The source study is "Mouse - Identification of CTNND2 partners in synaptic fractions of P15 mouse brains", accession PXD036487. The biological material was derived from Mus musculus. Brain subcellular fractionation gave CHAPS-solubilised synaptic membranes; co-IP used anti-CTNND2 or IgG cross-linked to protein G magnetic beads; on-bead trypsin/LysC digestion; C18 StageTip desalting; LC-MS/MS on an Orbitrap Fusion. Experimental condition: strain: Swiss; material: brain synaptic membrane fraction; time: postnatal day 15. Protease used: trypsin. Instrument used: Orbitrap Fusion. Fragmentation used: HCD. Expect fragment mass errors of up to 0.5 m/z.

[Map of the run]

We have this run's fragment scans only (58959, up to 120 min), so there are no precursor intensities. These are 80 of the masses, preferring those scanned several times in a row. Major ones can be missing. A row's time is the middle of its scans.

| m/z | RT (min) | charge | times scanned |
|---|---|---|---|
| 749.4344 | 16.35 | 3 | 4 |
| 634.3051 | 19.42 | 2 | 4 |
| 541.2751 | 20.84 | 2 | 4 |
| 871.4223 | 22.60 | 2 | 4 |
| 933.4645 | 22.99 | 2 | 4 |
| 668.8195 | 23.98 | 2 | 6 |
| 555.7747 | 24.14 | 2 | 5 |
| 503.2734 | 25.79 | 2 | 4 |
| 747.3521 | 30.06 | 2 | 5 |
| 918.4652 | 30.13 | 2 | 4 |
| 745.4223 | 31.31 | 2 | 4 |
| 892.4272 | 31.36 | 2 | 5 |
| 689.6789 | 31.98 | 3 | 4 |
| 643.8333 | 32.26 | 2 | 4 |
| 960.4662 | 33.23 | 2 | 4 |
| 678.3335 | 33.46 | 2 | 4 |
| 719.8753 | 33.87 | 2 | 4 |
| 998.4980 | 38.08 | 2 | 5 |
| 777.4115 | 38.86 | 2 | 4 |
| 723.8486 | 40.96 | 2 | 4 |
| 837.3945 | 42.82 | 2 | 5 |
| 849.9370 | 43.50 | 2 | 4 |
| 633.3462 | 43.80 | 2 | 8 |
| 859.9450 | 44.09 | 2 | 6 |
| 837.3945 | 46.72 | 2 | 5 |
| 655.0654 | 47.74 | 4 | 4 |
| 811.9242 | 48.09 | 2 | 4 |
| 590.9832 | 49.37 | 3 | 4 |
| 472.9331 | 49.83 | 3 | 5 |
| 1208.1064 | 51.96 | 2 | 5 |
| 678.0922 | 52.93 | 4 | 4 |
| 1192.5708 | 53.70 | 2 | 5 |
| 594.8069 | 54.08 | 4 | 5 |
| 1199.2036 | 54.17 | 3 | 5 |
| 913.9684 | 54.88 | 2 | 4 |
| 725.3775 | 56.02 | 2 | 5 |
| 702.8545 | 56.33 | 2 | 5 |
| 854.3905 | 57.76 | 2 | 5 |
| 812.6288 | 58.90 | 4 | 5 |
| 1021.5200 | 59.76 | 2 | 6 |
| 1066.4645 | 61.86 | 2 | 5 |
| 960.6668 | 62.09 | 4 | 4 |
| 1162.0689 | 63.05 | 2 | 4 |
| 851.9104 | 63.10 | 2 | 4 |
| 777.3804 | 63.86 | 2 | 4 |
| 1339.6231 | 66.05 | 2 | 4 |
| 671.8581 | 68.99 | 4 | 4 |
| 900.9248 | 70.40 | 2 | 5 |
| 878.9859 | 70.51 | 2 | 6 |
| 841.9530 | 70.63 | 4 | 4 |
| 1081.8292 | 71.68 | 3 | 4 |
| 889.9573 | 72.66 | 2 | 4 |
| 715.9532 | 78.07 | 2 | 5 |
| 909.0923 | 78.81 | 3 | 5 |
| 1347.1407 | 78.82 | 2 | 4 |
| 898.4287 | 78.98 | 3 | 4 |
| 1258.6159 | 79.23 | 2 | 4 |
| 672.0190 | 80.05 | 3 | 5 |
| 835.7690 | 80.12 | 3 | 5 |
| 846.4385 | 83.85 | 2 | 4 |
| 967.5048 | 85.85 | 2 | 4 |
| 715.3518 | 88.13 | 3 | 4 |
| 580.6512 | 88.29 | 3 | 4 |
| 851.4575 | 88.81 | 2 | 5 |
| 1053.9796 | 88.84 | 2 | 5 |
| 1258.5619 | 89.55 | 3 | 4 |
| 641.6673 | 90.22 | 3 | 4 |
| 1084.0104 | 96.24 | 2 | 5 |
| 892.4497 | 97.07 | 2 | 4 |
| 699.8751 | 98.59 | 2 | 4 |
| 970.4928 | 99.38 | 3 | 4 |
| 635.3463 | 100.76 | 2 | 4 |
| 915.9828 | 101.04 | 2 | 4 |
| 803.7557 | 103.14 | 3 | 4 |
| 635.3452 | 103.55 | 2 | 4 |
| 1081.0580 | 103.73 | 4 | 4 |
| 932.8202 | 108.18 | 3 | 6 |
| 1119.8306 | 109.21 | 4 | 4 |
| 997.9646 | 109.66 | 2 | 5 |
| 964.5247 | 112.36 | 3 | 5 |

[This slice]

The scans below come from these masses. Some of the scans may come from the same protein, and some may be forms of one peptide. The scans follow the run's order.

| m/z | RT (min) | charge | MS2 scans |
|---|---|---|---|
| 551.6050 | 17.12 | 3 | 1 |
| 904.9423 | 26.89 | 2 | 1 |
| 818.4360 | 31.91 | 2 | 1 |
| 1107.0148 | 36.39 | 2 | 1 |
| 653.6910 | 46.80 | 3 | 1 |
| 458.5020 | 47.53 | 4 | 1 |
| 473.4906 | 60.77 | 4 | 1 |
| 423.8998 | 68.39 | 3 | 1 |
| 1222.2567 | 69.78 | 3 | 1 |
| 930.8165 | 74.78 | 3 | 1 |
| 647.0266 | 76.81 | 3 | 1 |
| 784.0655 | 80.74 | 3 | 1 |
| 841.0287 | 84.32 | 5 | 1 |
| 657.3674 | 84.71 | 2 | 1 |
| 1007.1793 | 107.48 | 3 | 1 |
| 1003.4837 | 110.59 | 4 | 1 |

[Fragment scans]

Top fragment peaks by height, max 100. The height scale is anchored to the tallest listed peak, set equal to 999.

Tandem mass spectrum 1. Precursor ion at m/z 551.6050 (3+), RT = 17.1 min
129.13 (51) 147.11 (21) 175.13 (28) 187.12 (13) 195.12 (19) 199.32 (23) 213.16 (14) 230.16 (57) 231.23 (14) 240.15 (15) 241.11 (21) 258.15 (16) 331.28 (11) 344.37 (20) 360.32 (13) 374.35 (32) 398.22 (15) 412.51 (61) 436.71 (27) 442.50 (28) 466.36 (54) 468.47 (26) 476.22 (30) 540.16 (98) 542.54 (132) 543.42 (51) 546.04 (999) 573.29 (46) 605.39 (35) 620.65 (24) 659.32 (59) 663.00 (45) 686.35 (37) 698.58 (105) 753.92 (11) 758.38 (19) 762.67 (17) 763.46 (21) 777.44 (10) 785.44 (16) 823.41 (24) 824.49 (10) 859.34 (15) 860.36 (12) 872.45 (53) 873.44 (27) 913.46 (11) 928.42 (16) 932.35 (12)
Match: QEADEEKHLNQGVR
Probability: 99%
Peak annotations:
698.58  y12++
412.51  y7++
663.00  y11++
686.35  y6
605.39  y10++
476.22  y8++
175.13  y1
823.41  y7
241.11  b2-NH3
824.49  y7 isotope

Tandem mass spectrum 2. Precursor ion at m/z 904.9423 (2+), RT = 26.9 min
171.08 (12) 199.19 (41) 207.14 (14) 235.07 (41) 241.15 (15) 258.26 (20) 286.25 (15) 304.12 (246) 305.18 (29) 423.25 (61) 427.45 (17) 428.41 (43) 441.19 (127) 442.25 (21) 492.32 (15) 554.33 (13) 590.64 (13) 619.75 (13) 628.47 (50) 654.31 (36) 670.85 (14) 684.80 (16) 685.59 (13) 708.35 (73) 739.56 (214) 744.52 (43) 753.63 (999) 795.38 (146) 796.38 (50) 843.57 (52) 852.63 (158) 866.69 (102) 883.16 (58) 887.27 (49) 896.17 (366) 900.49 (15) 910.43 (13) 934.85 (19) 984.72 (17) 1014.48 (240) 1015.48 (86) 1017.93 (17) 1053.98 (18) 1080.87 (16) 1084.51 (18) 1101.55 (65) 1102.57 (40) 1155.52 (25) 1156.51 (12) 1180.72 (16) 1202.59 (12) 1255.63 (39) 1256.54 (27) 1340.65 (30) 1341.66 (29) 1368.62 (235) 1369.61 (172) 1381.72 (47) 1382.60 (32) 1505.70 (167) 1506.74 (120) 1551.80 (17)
Match: TRVAPEASSDSPGLHPTS
Probability: 99%
Peak annotations:
753.63  b15++
896.17  precursor-H2O++
304.12  y3
1014.48  b10
1368.62  b14
1369.61  b14 isotope
1505.70  b15
852.63  b17++
795.38  y8 or b8-NH3
441.19  y4
1506.74  b15 isotope
1015.48  b10 isotope
1101.55  b11
423.25  y4-H2O
628.47  b13++
1381.72  y14
428.41  b4
1102.57  b11 isotope
1255.63  b13
654.31  b6
1382.60  y14 isotope
1340.65  a14
1256.54  b13 isotope
1155.52  y12
442.25  y4 isotope
258.26  b2
241.15  b2-NH3
554.33  y5
1156.51  y12 isotope

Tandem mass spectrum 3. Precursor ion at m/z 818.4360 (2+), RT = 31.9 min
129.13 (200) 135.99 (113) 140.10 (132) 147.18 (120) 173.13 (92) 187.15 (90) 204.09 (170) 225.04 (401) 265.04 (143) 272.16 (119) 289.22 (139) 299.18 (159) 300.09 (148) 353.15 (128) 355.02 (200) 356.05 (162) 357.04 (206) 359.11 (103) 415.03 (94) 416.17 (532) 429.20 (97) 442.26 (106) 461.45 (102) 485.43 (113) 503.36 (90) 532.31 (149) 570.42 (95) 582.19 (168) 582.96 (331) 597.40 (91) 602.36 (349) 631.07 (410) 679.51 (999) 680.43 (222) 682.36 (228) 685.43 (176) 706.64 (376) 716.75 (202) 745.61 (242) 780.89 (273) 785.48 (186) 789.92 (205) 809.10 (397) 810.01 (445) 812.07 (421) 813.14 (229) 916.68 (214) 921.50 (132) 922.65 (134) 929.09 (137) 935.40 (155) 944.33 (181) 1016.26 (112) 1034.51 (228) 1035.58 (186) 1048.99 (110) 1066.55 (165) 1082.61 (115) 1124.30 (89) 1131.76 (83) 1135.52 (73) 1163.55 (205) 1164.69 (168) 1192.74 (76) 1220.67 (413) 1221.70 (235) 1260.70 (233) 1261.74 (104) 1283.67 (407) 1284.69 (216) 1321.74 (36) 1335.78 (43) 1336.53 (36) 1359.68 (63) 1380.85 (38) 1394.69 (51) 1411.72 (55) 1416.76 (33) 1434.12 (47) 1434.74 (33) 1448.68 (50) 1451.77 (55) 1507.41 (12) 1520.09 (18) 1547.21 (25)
Match: VRSQVDHVIWPDGK
Probability: 98%
Peak annotations:
416.17  y4
1220.67  b10
809.10  precursor-H2O++
602.36  y5
745.61  b13++
1221.70  b10 isotope
1034.51  b9
129.13  y1-H2O
1035.58  b9 isotope
685.43  b6
204.09  y2
1066.55  y9
921.50  b8
147.18  y1
461.45  b8++
570.42  b5
187.15  y2-NH3
1192.74  a10
1380.85  y12

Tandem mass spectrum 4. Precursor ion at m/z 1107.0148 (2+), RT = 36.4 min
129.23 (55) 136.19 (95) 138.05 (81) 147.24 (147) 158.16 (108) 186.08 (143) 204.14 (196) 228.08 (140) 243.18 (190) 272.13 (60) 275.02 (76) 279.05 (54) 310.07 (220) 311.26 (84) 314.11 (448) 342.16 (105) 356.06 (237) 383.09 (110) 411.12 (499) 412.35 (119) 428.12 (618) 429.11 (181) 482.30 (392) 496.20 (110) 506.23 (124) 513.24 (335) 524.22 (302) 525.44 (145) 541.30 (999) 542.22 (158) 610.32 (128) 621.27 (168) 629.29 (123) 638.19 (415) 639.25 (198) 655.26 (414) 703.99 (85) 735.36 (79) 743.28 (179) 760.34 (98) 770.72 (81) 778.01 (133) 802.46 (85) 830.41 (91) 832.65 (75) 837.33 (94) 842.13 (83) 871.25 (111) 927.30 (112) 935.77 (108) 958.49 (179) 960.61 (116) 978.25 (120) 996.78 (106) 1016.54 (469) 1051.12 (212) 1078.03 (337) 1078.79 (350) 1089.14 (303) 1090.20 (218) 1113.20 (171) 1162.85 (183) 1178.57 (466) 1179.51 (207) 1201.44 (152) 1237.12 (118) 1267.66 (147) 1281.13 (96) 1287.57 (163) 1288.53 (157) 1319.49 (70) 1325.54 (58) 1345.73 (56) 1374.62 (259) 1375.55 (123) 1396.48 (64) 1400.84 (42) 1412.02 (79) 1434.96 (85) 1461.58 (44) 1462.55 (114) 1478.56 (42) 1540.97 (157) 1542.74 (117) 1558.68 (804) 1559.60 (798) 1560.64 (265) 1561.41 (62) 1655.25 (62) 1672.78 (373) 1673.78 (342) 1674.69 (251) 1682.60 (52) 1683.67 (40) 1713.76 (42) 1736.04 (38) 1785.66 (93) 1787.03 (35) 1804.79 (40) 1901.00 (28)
Match: NAQNINPSSSQNSQNFATYK
Probability: 99%
Peak annotations:
541.30  b5
1558.68  y14
1559.60  y14 isotope
428.12  b4
411.12  y3 or b4-NH3
314.11  b3
638.19  b6-NH3
655.26  b6
482.30  y4
1672.78  y15
1673.78  y15 isotope
513.24  a5
524.22  b5-NH3
1374.62  y12
310.07  y2
639.25  b6-NH3 isotope
429.11  b4 isotope
743.28  y6
958.49  y8
1287.57  y11
542.22  b5 isotope
1288.53  y11 isotope
186.08  b2
1375.55  y12 isotope
629.29  y5
871.25  y7
158.16  a2
136.19  imm. Y
837.33  y15++
1785.66  y16 or b17-NH3
735.36  b7-NH3
1325.54  b13-NH3
1461.58  y13
1713.76  b16-H2O

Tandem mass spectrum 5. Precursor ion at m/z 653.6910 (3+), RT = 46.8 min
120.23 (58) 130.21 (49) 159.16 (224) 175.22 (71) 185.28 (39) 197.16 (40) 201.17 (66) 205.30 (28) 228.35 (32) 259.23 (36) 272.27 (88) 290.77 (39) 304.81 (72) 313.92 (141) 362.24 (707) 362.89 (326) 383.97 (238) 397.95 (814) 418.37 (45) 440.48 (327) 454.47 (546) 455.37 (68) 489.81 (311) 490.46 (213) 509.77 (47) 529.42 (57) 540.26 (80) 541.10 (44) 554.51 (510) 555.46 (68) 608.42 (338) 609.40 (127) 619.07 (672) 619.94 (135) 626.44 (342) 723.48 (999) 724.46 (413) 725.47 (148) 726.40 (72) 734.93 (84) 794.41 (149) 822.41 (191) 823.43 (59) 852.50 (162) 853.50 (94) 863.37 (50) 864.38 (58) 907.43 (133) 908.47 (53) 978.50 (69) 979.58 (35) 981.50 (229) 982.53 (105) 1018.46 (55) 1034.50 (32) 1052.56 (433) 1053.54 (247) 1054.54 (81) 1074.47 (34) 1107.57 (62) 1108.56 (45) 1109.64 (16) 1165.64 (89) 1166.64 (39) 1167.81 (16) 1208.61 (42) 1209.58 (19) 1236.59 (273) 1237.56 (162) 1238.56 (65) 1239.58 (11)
Match: TNRVHWIAEEPPAALVR
Probability: 99%
Peak annotations:
723.48  y7
397.95  b6++
362.24  y7++
619.07  b10++
454.47  b7++
554.51  b9++
1052.56  y10
724.46  y7 isotope
626.44  y6
608.42  b5 or y6-H2O
489.81  b8++
1236.59  b10
1053.54  y10 isotope
981.50  y9
159.16  imm. W
1237.56  b10 isotope
852.50  y8
794.41  b6 or y14++
313.92  y6++
907.43  b7
982.53  y9 isotope
853.50  y8 isotope
1165.64  y11
175.22  y1
978.50  b8
1107.57  b9
529.42  y5
908.47  b7 isotope
1108.56  b9 isotope
1166.64  y11 isotope
979.58  b8 isotope

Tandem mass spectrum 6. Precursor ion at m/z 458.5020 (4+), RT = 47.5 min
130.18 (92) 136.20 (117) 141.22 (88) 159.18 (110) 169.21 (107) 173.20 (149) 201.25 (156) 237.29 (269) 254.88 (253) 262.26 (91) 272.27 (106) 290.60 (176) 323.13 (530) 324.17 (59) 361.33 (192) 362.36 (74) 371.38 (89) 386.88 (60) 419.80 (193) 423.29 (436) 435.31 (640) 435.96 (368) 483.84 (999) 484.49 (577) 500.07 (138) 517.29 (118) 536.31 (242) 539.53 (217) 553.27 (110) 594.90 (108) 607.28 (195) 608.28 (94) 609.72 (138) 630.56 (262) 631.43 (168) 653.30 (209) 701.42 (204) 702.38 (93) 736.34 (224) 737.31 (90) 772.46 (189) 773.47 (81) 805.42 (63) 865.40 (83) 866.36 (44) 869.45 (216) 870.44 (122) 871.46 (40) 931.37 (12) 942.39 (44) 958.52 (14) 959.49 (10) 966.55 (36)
Match: VHWIAEEPPAALVRDK
Probability: 99%
Peak annotations:
483.84  y9++
435.31  y8++
323.13  y9+++
423.29  b3
536.31  b4
736.34  b6
869.45  y8
701.42  y6
607.28  b5
772.46  y7
290.60  y8+++
870.44  y8 isotope
517.29  y4
159.18  imm. W
608.28  b5 isotope
702.38  y6 isotope
262.26  y2
737.31  b6 isotope
865.40  b7
773.47  y7 isotope
386.88  y7++
966.55  y9

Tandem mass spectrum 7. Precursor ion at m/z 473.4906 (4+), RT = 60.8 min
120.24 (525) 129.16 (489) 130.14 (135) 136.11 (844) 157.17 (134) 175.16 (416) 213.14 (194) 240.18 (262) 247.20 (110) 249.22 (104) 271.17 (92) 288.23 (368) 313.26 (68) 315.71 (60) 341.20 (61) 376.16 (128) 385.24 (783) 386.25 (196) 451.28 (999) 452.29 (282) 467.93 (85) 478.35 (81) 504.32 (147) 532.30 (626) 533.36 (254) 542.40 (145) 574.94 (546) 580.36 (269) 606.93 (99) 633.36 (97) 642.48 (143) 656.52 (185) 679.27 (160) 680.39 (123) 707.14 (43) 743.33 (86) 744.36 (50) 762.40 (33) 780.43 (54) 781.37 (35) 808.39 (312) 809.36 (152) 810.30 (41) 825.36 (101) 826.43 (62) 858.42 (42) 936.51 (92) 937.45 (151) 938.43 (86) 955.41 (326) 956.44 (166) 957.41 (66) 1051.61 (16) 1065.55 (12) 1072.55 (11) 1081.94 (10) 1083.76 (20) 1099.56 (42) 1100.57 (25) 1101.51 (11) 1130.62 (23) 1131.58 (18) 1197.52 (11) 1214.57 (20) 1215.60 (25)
Match: RLDFFEKPDYEYLR
Probability: 99%
Peak annotations:
451.28  y3
136.11  imm. Y
385.24  b3
532.30  b4
574.94  b9++
120.24  imm. F
129.16  a1
175.16  y1
288.23  y2
955.41  y7
808.39  b6
452.29  y3 isotope
580.36  y4
533.36  b4 isotope
386.25  b3 isotope
656.52  b10++
956.44  y7 isotope
679.27  b5
809.36  b6 isotope
937.45  y7-H2O
504.32  a4
542.40  y8++
157.17  y1-H2O
606.93  y9++
271.17  y2-NH3
936.51  b7
743.33  y5
938.43  y7-H2O isotope
478.35  y7++
780.43  a6
744.36  y5 isotope
858.42  y6
1130.62  b9-H2O

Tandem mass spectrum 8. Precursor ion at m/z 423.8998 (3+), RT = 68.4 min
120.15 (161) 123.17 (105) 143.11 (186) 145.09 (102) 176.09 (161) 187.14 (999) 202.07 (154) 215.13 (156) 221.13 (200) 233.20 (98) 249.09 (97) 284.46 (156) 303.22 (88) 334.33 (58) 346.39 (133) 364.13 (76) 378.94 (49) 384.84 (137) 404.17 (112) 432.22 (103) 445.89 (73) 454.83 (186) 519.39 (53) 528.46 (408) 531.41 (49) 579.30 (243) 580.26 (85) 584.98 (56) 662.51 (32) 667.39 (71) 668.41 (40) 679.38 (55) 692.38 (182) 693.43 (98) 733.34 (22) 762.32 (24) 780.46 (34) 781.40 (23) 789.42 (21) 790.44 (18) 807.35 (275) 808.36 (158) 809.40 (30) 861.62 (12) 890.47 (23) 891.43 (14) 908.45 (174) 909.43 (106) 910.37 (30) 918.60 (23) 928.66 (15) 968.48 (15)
Match: TLFTDLFERK
Probability: 99%
Peak annotations:
187.14  a2
528.46  y8++
807.35  y6
579.30  y4
454.83  y7++
692.38  y5
908.45  y7
120.15  imm. F
808.36  y6 isotope
215.13  b2
346.39  b6++
404.17  y6++
909.43  y7 isotope
432.22  y3
693.43  y5 isotope
303.22  y2
580.26  y4 isotope
445.89  y7-H2O++
334.33  a3
584.98  y9++
519.39  y8-H2O++
890.47  y7-H2O
789.42  y6-H2O
891.43  y7-H2O isotope

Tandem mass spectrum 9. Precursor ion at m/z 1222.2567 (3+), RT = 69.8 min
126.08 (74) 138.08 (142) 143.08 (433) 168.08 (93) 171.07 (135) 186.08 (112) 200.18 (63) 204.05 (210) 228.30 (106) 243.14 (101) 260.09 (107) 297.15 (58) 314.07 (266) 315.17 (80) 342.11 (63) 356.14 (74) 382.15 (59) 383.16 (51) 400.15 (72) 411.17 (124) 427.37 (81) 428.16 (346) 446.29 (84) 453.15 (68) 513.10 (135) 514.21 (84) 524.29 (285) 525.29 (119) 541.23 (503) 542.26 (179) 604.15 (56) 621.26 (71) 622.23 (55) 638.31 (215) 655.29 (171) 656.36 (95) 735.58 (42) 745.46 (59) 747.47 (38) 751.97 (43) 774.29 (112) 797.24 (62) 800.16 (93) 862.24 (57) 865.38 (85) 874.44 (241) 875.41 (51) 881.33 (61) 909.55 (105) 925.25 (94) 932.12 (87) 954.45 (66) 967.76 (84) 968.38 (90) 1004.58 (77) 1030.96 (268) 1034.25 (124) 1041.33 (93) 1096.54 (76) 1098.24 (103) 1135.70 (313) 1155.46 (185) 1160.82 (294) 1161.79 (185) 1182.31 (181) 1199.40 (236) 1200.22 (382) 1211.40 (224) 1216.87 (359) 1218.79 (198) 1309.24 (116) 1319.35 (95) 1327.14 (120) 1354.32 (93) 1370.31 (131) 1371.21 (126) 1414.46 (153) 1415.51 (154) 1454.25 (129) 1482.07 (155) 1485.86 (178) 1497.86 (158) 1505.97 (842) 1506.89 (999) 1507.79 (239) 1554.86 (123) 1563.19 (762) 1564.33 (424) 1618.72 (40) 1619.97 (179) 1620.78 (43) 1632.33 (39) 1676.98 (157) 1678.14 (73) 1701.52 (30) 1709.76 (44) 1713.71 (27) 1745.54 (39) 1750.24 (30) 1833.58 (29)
Relative to scan 4, this peptide measures about 1451.73 Da heavier. Shared peaks include scan 4's b2, b3, b4, b5 and b6. Shifted by that mass, divided by the ion's charge: that scan's y15++ to 1563.19 (y28++ here).
Match: NAQNINPSSSQNSQNFATYKEGYNVYGIESVKI
Probability: 99%
Peak annotations:
1505.97  y27++
1563.19  y28++
541.23  b5
428.16  b4
1160.82  y31+++
524.29  b5-NH3
314.07  b3
638.31  b6-NH3
542.26  b5 isotope
655.29  b6
1370.31  y24++ or b25-H2O++
411.17  b4-NH3
1034.25  b19++
1327.14  y23++
525.29  b5-NH3 isotope
186.08  b2
260.09  y2
1098.24  y19++ or b20++
243.14  y2-NH3
656.36  b6 isotope
800.16  y14++
168.08  b2-H2O
1041.33  y18++
932.12  y16++
967.76  y17++
446.29  y4
400.15  a4
342.11  y3-NH3
881.33  y15++
745.46  y7
297.15  b3-NH3
1713.71  b16-H2O

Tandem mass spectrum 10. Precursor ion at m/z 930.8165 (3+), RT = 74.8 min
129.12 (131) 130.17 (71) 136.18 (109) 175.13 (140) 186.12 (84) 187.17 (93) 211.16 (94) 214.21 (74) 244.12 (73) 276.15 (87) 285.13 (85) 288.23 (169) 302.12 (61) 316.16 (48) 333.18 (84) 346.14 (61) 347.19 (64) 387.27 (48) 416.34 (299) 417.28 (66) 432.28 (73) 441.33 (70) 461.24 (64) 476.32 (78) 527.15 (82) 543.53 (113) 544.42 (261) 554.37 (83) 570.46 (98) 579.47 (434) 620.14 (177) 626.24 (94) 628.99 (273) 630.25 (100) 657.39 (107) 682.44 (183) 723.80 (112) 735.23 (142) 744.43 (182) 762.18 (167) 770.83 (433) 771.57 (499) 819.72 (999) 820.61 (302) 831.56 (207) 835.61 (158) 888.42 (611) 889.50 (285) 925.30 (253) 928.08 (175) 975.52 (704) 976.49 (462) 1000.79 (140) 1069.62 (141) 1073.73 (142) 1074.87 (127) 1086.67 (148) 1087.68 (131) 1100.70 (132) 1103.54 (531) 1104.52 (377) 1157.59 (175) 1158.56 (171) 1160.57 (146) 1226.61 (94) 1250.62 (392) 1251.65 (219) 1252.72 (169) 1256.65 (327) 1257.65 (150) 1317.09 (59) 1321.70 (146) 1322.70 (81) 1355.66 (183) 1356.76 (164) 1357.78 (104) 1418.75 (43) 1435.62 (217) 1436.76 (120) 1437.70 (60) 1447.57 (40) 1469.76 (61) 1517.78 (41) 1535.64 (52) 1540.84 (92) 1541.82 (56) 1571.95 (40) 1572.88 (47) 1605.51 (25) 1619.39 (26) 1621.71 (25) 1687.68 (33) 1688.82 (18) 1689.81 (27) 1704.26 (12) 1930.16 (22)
Match: GLNRIQTQMDVVNAFQSGSSIQGALR
Probability: 99%
Peak annotations:
975.52  y10
888.42  y9
1103.54  y11
976.49  y10 isotope
579.47  b10++
770.83  b14++
1250.62  y12
1104.52  y11 isotope
1256.65  b11
416.34  y4 or y8++
889.50  y9 isotope
628.99  b11++
544.42  y5
1251.65  y12 isotope
1435.62  y14
831.56  y8
1355.66  b12
682.44  b6
744.43  y7
1157.59  b10
288.23  y2
1356.76  b12 isotope
835.61  b15-H2O++
1257.65  b11 isotope
1321.70  y13
735.23  b13++
175.13  y1
1436.76  y14 isotope
657.39  y6
1540.84  b14
285.13  b3
554.37  b5
1322.70  y13 isotope
441.33  b4
1469.76  b13
1541.82  b14 isotope
1418.75  y14-NH3
1517.78  y15-NH3

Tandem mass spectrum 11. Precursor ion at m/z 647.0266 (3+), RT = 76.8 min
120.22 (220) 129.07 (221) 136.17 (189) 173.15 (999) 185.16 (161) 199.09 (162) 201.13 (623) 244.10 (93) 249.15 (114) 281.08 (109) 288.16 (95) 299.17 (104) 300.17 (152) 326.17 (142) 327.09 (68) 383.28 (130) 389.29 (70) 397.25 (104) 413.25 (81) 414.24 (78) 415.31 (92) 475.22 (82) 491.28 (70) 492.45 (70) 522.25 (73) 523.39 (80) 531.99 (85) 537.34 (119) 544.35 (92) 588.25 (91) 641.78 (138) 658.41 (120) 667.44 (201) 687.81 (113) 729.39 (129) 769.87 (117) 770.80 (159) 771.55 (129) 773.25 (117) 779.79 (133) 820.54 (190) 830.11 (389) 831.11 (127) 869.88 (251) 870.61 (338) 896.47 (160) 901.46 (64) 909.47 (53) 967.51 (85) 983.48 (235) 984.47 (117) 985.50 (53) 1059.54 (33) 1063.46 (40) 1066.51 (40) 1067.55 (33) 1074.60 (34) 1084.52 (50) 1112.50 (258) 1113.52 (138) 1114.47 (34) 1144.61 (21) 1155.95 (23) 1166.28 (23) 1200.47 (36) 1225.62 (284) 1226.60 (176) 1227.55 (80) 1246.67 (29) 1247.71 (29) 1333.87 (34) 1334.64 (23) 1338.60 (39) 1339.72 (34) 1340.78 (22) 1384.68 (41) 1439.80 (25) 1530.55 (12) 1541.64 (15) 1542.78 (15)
Match: TVVVTTILESPYVMMKK
Probability: 99%
Peak annotations:
173.15  a2
201.13  b2
1225.62  y10
1112.50  y9
869.88  y15++
983.48  y8
129.07  y1-H2O
820.54  y14++
136.17  imm. Y
1226.60  y10 isotope
896.47  y7
770.80  y13++
300.17  b3
1113.52  y9 isotope
537.34  y4
984.47  y8 isotope
522.25  b10++
389.29  y3-NH3
1384.68  b13-H2O
1338.60  y11
1339.72  y11 isotope
1439.80  y12

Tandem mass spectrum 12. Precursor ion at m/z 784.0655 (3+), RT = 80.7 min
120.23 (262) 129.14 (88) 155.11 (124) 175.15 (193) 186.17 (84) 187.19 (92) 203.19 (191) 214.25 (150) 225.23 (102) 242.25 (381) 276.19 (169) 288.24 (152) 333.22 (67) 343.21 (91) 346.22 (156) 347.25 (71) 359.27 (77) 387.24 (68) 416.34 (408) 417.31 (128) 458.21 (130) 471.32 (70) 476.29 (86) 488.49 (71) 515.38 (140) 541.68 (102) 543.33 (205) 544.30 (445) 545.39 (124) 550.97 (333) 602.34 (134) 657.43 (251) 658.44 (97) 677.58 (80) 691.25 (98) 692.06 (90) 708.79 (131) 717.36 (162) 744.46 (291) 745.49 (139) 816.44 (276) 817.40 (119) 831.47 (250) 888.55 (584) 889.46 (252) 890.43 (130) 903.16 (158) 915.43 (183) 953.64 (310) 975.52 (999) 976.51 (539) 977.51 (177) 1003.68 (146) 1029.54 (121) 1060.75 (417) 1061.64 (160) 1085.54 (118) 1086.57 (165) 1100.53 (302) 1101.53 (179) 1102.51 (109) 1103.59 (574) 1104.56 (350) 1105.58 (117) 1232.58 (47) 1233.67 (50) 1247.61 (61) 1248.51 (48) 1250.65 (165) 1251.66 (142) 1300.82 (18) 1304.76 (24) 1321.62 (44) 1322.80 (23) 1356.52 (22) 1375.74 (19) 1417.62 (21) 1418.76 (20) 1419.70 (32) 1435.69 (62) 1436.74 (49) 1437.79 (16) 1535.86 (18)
Compared with scan 10, the neutral mass is about 440.25 Da lighter. The peaks in common include scan 10's y7, y8, y9, y10, y11, y12, y13 and y14. Moved by the same mass: that scan's b6 to 242.25 (b2 here), b10 to 717.36 (b6 here), b11 to 816.44 (b7 here), b12 to 915.43 (b8 here), b13 to 1029.54 (b9 here).
Match: IQTQMDVVNAFQSGSSIQGALR
Probability: 99%
Peak annotations:
975.52  y10
888.55  y9
1103.59  y11
976.51  y10 isotope
544.30  y5
416.34  y4
242.25  b2
1104.56  y11 isotope
550.97  b10++
1100.53  b10
744.46  y7
816.44  b7
120.23  imm. F
889.46  y9 isotope
657.43  y6
831.47  y8
543.33  y11-H2O++
175.15  y1
915.43  b8
1101.53  b10 isotope
1250.65  y12
1086.57  y11-NH3
717.36  b6
288.24  y2
214.25  a2
1251.66  y12 isotope
515.38  b9++
745.49  y7 isotope
602.34  b5
458.21  b8++
417.31  y4 isotope
545.39  y5 isotope
1029.54  b9
1085.54  y11-H2O
225.23  b2-NH3
658.44  y6 isotope
343.21  b3
359.27  y3
488.49  y10++
471.32  b4
1435.69  y14
1247.61  b11
1233.67  y12-NH3
1436.74  y14 isotope
1248.51  b11 isotope
1232.58  y12-H2O
1321.62  y13
1304.76  y13-NH3
1322.80  y13 isotope
1375.74  b12

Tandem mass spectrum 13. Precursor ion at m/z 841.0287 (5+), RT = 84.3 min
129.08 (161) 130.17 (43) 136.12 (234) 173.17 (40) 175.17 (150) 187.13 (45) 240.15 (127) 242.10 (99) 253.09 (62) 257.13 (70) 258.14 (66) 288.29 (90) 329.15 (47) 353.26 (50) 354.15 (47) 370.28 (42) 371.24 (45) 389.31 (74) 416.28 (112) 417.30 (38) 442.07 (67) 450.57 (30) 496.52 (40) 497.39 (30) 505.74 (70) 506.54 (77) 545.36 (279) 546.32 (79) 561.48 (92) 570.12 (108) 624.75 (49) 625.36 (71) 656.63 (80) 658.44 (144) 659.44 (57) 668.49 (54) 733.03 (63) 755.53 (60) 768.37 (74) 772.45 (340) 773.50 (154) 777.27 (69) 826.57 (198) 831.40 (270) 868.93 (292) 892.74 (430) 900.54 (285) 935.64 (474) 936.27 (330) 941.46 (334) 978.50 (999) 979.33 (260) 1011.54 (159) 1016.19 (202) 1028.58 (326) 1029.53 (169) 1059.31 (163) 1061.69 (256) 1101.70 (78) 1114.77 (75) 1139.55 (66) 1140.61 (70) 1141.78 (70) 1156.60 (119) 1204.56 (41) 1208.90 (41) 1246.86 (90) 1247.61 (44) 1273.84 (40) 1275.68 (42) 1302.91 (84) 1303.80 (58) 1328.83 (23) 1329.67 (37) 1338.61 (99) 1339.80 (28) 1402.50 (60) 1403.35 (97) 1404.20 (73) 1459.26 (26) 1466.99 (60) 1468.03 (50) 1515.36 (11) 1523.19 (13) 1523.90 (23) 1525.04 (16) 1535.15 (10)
Match: KEMPTPQLSHVSESVNNSIFHQIAEQLQQQNLEQLR
Probability: 99%
Peak annotations:
978.50  b26+++
935.64  b25+++
892.74  b24+++
772.45  y6
1028.58  y8
868.93  b23+++
900.54  y7
545.36  y4
831.40  b22+++
1016.19  b27+++
1029.53  y8 isotope
1011.54  y8-NH3
773.50  y6 isotope
175.17  y1
658.44  y5
240.15  b2-H2O
1156.60  y9
416.28  y3
1338.61  b24++
288.29  y2
1302.91  b23++
546.32  y4 isotope
389.31  b3
733.03  b13++
1466.99  b26++
659.44  y5 isotope
668.49  b12++
371.24  b3-H2O
417.30  y3 isotope

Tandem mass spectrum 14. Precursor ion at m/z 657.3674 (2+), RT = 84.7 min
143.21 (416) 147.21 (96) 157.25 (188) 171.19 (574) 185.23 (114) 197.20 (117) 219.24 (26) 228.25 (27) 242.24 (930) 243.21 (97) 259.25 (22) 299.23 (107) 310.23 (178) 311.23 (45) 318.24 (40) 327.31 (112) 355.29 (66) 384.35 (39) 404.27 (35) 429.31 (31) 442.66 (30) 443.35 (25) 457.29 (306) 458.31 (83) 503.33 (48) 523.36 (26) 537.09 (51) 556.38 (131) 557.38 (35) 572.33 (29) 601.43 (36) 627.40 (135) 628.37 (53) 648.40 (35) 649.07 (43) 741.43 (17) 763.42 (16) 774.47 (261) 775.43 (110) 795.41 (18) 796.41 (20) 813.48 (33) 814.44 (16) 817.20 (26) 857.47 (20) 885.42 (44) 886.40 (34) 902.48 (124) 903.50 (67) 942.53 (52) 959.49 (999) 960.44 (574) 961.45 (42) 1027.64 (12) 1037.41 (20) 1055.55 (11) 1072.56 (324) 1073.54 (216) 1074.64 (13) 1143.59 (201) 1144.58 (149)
Match: GLALGQFAVFYK
Probability: 99%
Peak annotations:
959.49  y8
242.24  b3
171.19  b2
960.44  y8 isotope
143.21  a2
1072.56  y9
457.29  y3
774.47  y6
1073.54  y9 isotope
1143.59  y10
310.23  y2
1144.58  y10 isotope
627.40  y5
556.38  y4
902.48  y7
327.31  a4
775.43  y6 isotope
147.21  y1
458.31  y3 isotope
903.50  y7 isotope
355.29  b4
628.37  y5 isotope
942.53  y8-NH3
885.42  y7-NH3
384.35  a5
557.38  y4 isotope
648.40  precursor-H2O++
572.33  y10++
523.36  b6-NH3
857.47  b9
741.43  b8-NH3

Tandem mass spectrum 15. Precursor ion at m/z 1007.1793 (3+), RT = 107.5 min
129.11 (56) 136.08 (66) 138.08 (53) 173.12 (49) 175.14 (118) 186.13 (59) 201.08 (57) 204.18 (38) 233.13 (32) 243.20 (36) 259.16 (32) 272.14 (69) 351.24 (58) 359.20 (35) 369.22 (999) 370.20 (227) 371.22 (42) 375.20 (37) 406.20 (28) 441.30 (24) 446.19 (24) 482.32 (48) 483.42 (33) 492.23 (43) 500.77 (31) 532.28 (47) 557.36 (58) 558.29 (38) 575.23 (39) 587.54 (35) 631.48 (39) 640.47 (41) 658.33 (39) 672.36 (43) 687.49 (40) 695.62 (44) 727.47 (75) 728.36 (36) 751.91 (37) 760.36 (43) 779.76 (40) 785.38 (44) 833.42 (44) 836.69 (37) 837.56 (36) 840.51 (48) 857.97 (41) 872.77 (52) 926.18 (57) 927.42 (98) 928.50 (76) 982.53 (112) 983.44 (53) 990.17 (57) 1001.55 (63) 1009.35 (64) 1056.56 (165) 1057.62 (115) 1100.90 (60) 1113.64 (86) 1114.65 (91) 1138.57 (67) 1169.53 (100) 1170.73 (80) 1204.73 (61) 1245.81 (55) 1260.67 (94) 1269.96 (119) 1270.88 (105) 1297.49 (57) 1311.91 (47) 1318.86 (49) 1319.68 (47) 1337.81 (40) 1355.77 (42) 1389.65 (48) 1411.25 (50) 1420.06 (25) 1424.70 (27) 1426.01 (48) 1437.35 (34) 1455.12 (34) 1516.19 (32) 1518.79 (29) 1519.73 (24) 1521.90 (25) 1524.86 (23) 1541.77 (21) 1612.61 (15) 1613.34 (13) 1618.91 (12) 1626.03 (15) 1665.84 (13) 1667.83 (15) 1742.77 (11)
Match: KATQQDLTNLFEEFGQIESINMIPPR
Probability: 99%
Peak annotations:
369.22  y3
370.20  y3 isotope
1056.56  y9
1269.96  b22++
175.14  y1
1057.62  y9 isotope
982.53  b17++ or b9-H2O
1169.53  y10
927.42  y8
1260.67  b11
1113.64  b10
727.47  y6
272.14  y2
557.36  b5
351.24  y3-H2O
926.18  b16++
482.32  y4
840.51  y7
1389.65  b12
785.38  b7
833.42  b14++
672.36  b6
728.36  y6 isotope
500.77  b9++
1518.79  b13
1519.73  b13 isotope
1665.84  b14

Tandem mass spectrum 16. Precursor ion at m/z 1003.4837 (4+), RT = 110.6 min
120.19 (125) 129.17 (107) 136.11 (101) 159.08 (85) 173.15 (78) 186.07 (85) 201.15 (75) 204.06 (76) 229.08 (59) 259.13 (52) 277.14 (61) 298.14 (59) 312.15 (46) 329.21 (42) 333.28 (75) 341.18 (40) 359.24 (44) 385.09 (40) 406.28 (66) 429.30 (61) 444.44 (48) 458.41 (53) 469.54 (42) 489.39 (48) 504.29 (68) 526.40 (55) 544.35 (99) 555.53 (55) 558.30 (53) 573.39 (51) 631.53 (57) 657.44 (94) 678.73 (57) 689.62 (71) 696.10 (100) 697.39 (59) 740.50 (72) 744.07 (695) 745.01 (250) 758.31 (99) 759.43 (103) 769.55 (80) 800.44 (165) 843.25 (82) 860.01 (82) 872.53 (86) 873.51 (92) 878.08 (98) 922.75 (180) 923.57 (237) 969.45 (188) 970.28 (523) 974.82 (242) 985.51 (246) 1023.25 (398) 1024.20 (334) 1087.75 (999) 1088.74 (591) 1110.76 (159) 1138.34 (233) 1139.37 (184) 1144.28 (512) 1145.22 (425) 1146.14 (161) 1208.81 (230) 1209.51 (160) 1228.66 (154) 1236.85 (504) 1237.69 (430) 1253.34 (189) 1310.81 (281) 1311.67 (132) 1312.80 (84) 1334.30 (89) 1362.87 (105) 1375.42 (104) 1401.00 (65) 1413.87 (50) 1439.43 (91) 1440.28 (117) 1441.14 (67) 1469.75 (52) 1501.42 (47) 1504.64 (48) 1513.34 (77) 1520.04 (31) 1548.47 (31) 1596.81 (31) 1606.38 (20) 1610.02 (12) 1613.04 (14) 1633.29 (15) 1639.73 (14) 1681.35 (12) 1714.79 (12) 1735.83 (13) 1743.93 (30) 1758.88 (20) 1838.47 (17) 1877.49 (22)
Match: ATQQDLTNLFEEFGQIESINMIPPRGCAYVCMVHR
Probability: 99%
Peak annotations:
744.07  y6
1310.81  b23++ or y23++
745.01  y6 isotope
985.51  b9
1138.34  y10
1208.81  y21++
1139.37  y10 isotope
1228.66  y22-H2O++
120.19  imm. F
1440.28  y25++
1375.42  y24++
136.11  imm. Y
696.10  y12++ or b12++
544.35  b5
758.31  b7
657.44  b6
872.53  b8
173.15  b2
429.30  b4
1504.64  y26-H2O++
312.15  y2
1714.79  y15-H2O

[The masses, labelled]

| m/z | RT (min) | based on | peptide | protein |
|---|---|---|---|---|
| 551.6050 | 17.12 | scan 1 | QEADEEKHLNQGVR | Epha4 |
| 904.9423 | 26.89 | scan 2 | TRVAPEASSDSPGLHPTS | Trmu |
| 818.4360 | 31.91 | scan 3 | VRSQVDHVIWPDGK | Ahcyl1 (or a close relative) |
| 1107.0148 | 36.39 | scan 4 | NAQNINPSSSQNSQNFATYK | Gria2 |
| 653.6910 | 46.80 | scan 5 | TNRVHWIAEEPPAALVR | Trmu |
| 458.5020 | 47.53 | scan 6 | VHWIAEEPPAALVRDK | Trmu |
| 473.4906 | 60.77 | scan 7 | RLDFFEKPDYEYLR | Csnk1g1 |
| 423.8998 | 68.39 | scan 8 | TLFTDLFERK | Csnk1g1 |
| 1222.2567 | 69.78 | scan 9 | NAQNINPSSSQNSQNFATYKEGYNVYGIESVKI | Gria2 |
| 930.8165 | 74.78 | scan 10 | GLNRIQTQMDVVNAFQSGSSIQGALR | Atp2b1 |
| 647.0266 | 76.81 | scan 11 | TVVVTTILESPYVMMKK | Gria2 |
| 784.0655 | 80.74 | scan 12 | IQTQMDVVNAFQSGSSIQGALR | Atp2b1 |
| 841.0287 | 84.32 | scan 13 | KEMPTPQLSHVSESVNNSIFHQIAEQLQQQNLEQLR | Scaf8 |
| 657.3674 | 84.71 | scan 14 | GLALGQFAVFYK | Trmu |
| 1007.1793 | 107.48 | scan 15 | KATQQDLTNLFEEFGQIESINMIPPR | Scaf8 |
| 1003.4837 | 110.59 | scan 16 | ATQQDLTNLFEEFGQIESINMIPPRGCAYVCMVHR | Scaf8 |

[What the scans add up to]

- Scans 2, 5, 6 and 14: 4 peptides of Mitochondrial tRNA-specific 2-thiouridylase 1 (Trmu, Q9DAT5). These scans cover residues 307-325, 362-373 and 400-417 of its 417 residues.
- Scans 4, 9 and 11: 3 peptides of Glutamate receptor 2 (Gria2, P23819). These scans cover residues 415-431 and 851-883 of its 883 residues.
- Scans 7 and 8: 2 peptides of Casein kinase I isoform gamma-1 (Csnk1g1, Q8BTH8). These scans cover residues 295-318 of its 459 residues.
- Scans 10 and 12: 2 peptides of ATPase, Ca++ transporting, plasma membrane 1 (Atp2b1, A0A1W2P772). These scans cover residues 178-203 of its 317 residues.
- Scans 13, 15 and 16: 3 peptides of SR-related and CTD-associated factor 8 (Scaf8, Q6DID3). These scans cover residues 281-316 and 487-522 of its 1268 residues.